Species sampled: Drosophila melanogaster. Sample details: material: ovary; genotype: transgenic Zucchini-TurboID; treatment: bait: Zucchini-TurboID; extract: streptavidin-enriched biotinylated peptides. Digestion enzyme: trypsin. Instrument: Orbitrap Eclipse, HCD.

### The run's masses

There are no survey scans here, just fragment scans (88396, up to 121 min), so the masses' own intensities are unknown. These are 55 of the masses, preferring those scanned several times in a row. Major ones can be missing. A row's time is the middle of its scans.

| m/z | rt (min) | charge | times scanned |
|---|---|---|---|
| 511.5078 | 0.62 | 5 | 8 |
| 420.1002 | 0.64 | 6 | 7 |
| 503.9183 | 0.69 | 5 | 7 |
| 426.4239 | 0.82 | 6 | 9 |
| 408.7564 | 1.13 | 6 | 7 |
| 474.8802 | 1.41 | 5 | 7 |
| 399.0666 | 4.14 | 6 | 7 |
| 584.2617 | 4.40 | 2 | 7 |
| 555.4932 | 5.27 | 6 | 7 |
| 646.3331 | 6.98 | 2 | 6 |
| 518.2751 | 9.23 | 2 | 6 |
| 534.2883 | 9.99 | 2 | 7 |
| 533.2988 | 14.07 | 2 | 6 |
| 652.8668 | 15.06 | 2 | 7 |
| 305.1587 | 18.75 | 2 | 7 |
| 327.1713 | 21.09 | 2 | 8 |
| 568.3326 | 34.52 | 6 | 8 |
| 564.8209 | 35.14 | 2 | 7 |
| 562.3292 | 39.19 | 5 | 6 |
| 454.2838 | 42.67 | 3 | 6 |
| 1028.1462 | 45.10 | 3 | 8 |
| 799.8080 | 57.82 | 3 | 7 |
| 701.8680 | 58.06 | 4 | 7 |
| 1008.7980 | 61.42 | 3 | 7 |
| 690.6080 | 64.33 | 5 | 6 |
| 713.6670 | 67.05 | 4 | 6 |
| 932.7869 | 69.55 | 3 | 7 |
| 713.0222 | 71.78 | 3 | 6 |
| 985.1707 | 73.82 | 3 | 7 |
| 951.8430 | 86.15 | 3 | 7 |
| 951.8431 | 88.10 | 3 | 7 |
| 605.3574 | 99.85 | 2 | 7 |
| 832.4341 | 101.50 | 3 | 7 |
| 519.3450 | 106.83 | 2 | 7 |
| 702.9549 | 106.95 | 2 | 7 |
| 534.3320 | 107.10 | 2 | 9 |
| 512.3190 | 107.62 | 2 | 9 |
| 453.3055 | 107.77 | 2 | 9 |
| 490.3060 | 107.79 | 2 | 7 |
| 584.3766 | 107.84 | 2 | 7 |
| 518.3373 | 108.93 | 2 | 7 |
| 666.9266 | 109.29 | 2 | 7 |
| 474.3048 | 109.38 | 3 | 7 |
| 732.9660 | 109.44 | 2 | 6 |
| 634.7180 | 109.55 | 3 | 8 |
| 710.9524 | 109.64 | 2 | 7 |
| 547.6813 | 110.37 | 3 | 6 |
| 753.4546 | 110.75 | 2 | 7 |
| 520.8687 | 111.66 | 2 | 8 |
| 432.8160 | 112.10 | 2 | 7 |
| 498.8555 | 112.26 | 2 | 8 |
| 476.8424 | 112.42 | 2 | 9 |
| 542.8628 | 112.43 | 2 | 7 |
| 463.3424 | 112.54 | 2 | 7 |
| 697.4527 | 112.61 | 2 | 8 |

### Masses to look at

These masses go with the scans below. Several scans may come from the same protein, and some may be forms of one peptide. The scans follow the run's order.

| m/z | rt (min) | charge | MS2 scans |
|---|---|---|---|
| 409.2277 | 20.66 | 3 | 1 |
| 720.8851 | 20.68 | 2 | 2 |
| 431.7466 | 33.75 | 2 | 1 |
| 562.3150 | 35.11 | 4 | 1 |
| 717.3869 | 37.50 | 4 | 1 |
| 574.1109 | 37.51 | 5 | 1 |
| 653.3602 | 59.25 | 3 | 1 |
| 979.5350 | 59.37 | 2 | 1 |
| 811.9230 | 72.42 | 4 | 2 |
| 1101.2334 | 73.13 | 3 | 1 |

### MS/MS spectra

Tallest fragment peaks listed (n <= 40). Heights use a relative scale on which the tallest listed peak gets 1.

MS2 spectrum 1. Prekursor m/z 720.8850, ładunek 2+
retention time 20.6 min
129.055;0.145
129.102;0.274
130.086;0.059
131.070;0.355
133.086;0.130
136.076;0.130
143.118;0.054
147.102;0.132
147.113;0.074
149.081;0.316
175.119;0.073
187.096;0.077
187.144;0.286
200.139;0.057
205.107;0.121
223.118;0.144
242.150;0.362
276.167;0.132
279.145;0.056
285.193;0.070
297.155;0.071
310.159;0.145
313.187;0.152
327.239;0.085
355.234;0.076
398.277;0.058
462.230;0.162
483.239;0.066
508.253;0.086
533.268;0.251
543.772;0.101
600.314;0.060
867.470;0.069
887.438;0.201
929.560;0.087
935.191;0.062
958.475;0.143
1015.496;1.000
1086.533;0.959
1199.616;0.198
Proposed sequence: AGIIAGAK[+226.0776]AGETR
Match probability: 90%
Protein: Eukaryotic translation elongation factor 2 (eEF2, P13060)
What each peak is:
- 175.12: y1
- 242.15: b3
- 276.17: y2
- 313.19: internal IAGA
- 327.24: a4
- 355.23: b4
- 462.23: y4
- 483.24: internal GAK[+226.0776]
- 508.25: y8(2+)
- 533.27: y5
- 543.77: y9(2+)
- 600.31: y10(2+)
- 887.44: y6
- 958.48: y7
- 1015.50: y8
- 1086.53: y9
- 1199.62: y10

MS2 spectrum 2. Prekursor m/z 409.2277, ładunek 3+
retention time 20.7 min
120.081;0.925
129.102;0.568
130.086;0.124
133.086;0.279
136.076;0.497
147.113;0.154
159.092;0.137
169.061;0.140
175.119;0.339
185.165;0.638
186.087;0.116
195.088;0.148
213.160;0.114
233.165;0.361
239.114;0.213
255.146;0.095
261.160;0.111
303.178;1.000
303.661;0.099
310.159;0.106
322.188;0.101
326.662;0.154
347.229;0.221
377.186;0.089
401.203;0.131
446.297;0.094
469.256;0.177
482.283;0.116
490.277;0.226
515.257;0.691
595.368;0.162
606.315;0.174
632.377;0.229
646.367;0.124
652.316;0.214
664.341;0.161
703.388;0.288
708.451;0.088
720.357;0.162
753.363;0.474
Proposed sequence: LVFITHPDQR
Match probability: 99%
Protein: Eukaryotic translation elongation factor 2 (eEF2, P13060)
What each peak is:
- 120.08: Imm-F
- 175.12: y1
- 185.17: a2
- 213.16: b2
- 233.17: internal FI-CO
- 239.11: internal TH
- 261.16: internal FI
- 303.18: y2
- 326.66: y5(2+)
- 377.19: y6(2+)
- 515.26: y4
- 652.32: y5
- 753.36: y6

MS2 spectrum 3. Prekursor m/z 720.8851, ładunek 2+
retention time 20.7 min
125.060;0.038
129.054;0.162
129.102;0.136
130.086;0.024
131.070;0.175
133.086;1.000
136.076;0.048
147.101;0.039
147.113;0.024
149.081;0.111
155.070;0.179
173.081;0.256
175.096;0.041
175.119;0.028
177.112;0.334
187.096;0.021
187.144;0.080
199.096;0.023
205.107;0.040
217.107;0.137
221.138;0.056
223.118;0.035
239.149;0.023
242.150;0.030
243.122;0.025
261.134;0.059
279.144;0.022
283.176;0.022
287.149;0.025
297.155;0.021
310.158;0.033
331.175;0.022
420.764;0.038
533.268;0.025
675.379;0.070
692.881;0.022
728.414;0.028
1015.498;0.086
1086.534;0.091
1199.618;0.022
Proposed sequence: AGIIAGAK[+226.0776]AGETR
Match probability: 40%
Other possibilities: other (prob. 60%)
Protein: Eukaryotic translation elongation factor 2 (eEF2, P13060), if the peptide is right
What each peak is:
- 175.12: y1
- 242.15: b3
- 533.27: y5
- 1015.50: y8
- 1086.53: y9
- 1199.62: y10

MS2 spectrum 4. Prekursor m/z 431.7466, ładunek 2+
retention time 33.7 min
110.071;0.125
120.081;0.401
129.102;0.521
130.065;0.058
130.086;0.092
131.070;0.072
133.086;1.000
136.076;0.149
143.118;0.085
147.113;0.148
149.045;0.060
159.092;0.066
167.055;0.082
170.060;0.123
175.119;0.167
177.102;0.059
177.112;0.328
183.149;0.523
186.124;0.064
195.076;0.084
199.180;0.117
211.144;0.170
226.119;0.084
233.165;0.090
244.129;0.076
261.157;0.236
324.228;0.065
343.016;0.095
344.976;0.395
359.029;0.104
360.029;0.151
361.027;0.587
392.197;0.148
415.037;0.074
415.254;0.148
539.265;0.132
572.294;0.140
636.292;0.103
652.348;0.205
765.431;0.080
Proposed sequence: PILFMNK
Match probability: 99%
Protein: Eukaryotic translation elongation factor 2 (eEF2, P13060)
What each peak is:
- 120.08: Imm-F
- 129.10: y1-H2O
- 130.09: y1-NH3
- 147.11: y1
- 183.15: a2
- 211.14: b2
- 244.13: y2-NH3
- 261.16: y2
- 324.23: b3
- 392.20: y3
- 539.27: y4
- 652.35: y5
- 765.43: y6

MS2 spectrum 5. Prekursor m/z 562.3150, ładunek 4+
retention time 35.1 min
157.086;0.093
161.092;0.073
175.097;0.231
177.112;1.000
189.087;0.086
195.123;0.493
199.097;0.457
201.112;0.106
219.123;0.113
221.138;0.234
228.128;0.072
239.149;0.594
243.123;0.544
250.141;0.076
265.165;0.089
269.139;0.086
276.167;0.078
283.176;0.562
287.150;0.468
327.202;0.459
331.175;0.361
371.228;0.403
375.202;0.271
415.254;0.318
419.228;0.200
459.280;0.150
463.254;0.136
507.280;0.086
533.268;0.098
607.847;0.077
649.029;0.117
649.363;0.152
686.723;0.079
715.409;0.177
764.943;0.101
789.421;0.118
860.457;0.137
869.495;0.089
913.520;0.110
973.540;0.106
Proposed sequence: STLTDSLVSKAGIIAGAKAGETR
Match probability: 90%
Protein: Eukaryotic translation elongation factor 2 (eEF2, P13060)
What each peak is:
- 161.09: a2
- 189.09: b2
- 276.17: y2
- 533.27: y5
- 607.85: y13(2+)
- 649.03: y20(3+)
- 649.36: y20(3+) 13C
- 686.72: y21(3+)
- 715.41: y15(2+)
- 764.94: y16(2+)
- 789.42: y8
- 860.46: y9
- 973.54: y10

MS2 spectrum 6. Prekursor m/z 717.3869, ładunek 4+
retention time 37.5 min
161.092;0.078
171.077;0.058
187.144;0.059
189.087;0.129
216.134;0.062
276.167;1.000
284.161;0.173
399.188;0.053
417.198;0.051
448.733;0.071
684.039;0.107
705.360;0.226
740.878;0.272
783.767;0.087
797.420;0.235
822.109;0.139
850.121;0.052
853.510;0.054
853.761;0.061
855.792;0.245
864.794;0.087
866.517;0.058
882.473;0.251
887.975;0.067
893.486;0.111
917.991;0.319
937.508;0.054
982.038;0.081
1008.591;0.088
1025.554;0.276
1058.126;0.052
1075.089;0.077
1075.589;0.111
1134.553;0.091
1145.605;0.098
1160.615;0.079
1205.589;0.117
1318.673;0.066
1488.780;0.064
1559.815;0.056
Compared with scan 5, the neutral mass is about 620.29 Da heavier. The peaks in common include that scan's b2 and y2. Shifted by that mass, divided by the ion's charge: that scan's y13(2+) to 917.99 (y18(2+) here), y15(2+) to 1025.55 (y20(2+) here), y16(2+) to 1075.09 (y21(2+) here), y20(3+) to 855.79 (y25(3+) here), y21(3+) to 893.49 (y26(3+) here).
Proposed sequence: STLTDSLVSKAGIIAGAKAGETRFTDTR
Match probability: 99%
Protein: Eukaryotic translation elongation factor 2 (eEF2, P13060)
What each peak is:
- 161.09: a2
- 171.08: b2-H2O
- 189.09: b2
- 216.13: internal SK
- 276.17: y2
- 284.16: b3-H2O
- 417.20: internal LTDS
- 448.73: y7(2+)
- 684.04: y20(3+)
- 705.36: y13(2+)
- 740.88: y14(2+)
- 783.77: y23(3+)
- 797.42: y15(2+)
- 822.11: y24(3+)
- 855.79: y25(3+)
- 882.47: y17(2+)
- 893.49: y26(3+)
- 917.99: y18(2+)
- 982.04: y19(2+)
- 1025.55: y20(2+)
- 1075.09: y21(2+)
- 1075.59: y21(2+) 13C
- 1160.62: b12

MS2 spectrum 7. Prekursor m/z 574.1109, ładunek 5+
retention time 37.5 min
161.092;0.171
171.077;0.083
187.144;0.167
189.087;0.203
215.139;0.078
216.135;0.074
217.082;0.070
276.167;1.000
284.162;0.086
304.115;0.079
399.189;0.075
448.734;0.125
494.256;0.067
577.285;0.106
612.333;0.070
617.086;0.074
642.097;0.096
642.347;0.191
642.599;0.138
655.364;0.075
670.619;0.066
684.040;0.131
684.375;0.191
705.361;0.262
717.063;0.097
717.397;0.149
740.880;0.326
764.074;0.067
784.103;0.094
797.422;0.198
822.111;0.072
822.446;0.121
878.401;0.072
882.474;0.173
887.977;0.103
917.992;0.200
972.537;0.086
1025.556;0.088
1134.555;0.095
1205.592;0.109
Same neutral mass as scan 6, in a different charge state and at about the same time. Shared peaks include that scan's y13(2+), y14(2+), y15(2+), y17(2+), y18(2+), y20(2+), y20(3+) and y24(3+).
Proposed sequence: STLTDSLVSKAGIIAGAKAGETRFTDTR
Match probability: 90%
Protein: Eukaryotic translation elongation factor 2 (eEF2, P13060)
What each peak is:
- 161.09: a2
- 171.08: b2-H2O
- 187.14: internal TL-CO
- 189.09: b2
- 215.14: internal TL
- 216.14: internal SK
- 217.08: internal TD
- 276.17: y2
- 284.16: b3-H2O
- 304.12: internal TDS
- 448.73: y7(2+)
- 494.26: y14(3+)
- 577.29: y10(2+)
- 612.33: y18(3+)
- 684.04: y20(3+)
- 684.38: y20(3+) 13C
- 705.36: y13(2+)
- 717.06: y21(3+)
- 717.40: y21(3+) 13C
- 740.88: y14(2+)
- 797.42: y15(2+)
- 822.11: y24(3+)
- 822.45: y24(3+) 13C
- 882.47: y17(2+)
- 917.99: y18(2+)
- 1025.56: y20(2+)

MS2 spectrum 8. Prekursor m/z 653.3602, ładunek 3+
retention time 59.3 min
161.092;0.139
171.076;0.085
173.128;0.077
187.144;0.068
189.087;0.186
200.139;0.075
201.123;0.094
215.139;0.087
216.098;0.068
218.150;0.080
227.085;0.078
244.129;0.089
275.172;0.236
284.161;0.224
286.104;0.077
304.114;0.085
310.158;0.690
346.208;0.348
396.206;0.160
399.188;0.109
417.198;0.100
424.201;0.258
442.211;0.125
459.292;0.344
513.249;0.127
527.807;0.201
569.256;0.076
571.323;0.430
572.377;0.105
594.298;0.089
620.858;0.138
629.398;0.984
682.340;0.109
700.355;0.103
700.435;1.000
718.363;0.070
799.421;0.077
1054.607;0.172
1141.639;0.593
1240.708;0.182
Relative to scan 5, the neutral mass is about 288.17 Da lighter. Recurring here: scan 5's b2. Shifted by that mass, divided by the ion's charge: scan 5's y15(2+) to 571.32 (y10(2+) here), y16(2+) to 620.86 (y11(2+) here).
Proposed sequence: STLTDSLVSK[+226.0776]AGIIAGAK
Match probability: 90%
Protein: Eukaryotic translation elongation factor 2 (eEF2, P13060)
What each peak is:
- 161.09: a2
- 171.08: b2-H2O
- 187.14: internal TL-CO
- 189.09: b2
- 200.14: y2-H2O
- 201.12: y2-NH3
- 215.14: internal TL
- 218.15: y2
- 275.17: y3
- 284.16: b3-H2O
- 286.10: internal TDS-H2O
- 304.11: internal TDS
- 346.21: y4
- 417.20: internal LTDS
- 424.20: internal SK[+226.0776]-H2O
- 442.21: internal SK[+226.0776]
- 459.29: y5
- 513.25: internal SK[+226.0776]A
- 527.81: y9(2+)
- 571.32: y10(2+)
- 572.38: y6
- 620.86: y11(2+)
- 629.40: y7
- 700.36: b7-H2O
- 700.44: y8
- 718.36: b7
- 799.42: b8-H2O
- 1054.61: y9
- 1141.64: y10
- 1240.71: y11

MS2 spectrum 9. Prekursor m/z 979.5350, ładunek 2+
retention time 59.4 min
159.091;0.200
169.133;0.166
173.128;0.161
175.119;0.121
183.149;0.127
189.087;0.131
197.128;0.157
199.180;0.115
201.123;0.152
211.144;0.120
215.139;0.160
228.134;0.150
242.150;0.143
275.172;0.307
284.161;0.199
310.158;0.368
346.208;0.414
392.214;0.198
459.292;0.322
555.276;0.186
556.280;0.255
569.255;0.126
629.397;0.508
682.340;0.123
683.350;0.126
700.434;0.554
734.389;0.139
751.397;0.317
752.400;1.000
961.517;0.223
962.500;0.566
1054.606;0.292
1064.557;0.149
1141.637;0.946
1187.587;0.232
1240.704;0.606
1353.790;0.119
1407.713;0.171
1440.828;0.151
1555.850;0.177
The same neutral mass as scan 8, at another charge and at about the same time. The peaks in common include scan 8's y3, y4, y5, y7, y8, y9, y10 and y11.
Proposed sequence: STLTDSLVSK[+226.0776]AGIIAGAK
Match probability: 90%
Protein: Eukaryotic translation elongation factor 2 (eEF2, P13060)
What each peak is:
- 189.09: b2
- 197.13: internal TL-H2O
- 201.12: y2-NH3
- 215.14: internal TL
- 242.15: internal AGI
- 275.17: y3
- 284.16: b3-H2O
- 346.21: y4
- 459.29: y5
- 629.40: y7
- 700.43: y8
- 1054.61: y9
- 1141.64: y10
- 1240.70: y11
- 1353.79: y12
- 1440.83: y13
- 1555.85: y14

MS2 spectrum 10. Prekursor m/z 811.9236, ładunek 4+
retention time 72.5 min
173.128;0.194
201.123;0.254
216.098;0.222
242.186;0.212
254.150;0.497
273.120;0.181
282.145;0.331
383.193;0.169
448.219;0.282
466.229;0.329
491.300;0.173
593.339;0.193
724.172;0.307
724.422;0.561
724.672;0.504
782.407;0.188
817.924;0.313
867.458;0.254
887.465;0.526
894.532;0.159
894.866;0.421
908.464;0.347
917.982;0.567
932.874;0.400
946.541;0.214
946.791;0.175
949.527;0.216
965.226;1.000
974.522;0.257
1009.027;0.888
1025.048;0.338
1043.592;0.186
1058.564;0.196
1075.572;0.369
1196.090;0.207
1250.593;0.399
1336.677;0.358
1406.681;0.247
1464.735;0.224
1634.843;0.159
Proposed sequence: VTDGALVVVDC[+57.0215]VSGVC[+57.0215]VQTETVLRQAIAER
Match probability: 60%
Other possibilities: other (prob. 40%)
Protein: Eukaryotic translation elongation factor 2 (eEF2, P13060), if the peptide is right
What each peak is:
- 173.13: a2
- 201.12: b2
- 887.47: y15(2+)
- 1009.03: y18(2+)
- 1058.56: y19(2+)
- 1196.09: y21(2+)

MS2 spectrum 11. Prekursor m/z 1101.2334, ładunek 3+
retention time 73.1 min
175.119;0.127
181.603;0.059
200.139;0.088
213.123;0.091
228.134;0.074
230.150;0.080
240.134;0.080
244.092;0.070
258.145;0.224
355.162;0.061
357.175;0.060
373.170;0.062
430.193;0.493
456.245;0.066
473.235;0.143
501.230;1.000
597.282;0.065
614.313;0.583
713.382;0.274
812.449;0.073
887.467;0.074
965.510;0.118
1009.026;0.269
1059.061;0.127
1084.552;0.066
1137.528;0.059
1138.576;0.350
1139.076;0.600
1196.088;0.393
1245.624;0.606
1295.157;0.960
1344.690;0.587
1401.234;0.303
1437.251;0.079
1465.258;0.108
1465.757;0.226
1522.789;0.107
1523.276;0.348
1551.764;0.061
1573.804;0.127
Proposed sequence: [+57.0215]-VTDGALVVVDC[+57.0215]VSGVC[+57.0215]VQTETVLRQAIAER
Match probability: 40%
Other possibilities: other (prob. 60%)
Protein: Eukaryotic translation elongation factor 2 (eEF2, P13060), if the peptide is right
What each peak is:
- 175.12: y1
- 200.14: internal VQ-CO
- 228.13: internal VQ
- 230.15: a2
- 240.13: b2-H2O
- 244.09: internal DGA
- 258.15: b2
- 355.16: b3-H2O
- 357.18: internal DGAL
- 373.17: b3
- 430.19: b4
- 473.24: a5
- 501.23: b5
- 614.31: b6
- 713.38: b7
- 812.45: b8
- 887.47: y15(2+)
- 965.51: y17(2+)
- 1009.03: y18(2+)
- 1138.58: y20(2+)
- 1139.08: y20(2+) 13C
- 1196.09: y21(2+)
- 1245.62: y22(2+)
- 1295.16: y23(2+)
- 1344.69: y24(2+)
- 1401.23: y25(2+)
- 1465.26: y27(2+)
- 1465.76: y27(2+) 13C
- 1522.79: y28(2+)

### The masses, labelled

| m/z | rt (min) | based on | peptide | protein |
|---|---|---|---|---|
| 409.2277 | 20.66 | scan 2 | LVFITHPDQR | eEF2 |
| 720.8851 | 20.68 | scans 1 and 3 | AGIIAGAK[+226.0776]AGETR | eEF2 |
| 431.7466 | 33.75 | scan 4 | PILFMNK | eEF2 |
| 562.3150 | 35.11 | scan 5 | STLTDSLVSKAGIIAGAKAGETR | eEF2 |
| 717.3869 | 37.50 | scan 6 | STLTDSLVSKAGIIAGAKAGETRFTDTR | eEF2 |
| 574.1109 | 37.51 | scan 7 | STLTDSLVSKAGIIAGAKAGETRFTDTR | eEF2 |
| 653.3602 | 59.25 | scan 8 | STLTDSLVSK[+226.0776]AGIIAGAK | eEF2 |
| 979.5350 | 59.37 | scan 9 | STLTDSLVSK[+226.0776]AGIIAGAK | eEF2 |
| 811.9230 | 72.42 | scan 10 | VTDGALVVVDC[+57.0215]VSGVC[+57.0215]VQTETVLRQAIAER (uncertain) | eEF2, if the peptide is right |
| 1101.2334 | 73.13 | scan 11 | [+57.0215]-VTDGALVVVDC[+57.0215]VSGVC[+57.0215]VQTETVLRQAIAER (only a guess) | eEF2, if the peptide is right |

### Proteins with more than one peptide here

- Scans 1, 2, 4, 5, 6, 7, 8 and 9: 6 peptides of Eukaryotic translation elongation factor 2 (eEF2, P13060). These scans cover residues 33-60, 86-95 and 157-163 of its 844 residues. Scans 3, 10 and 11 may belong here too.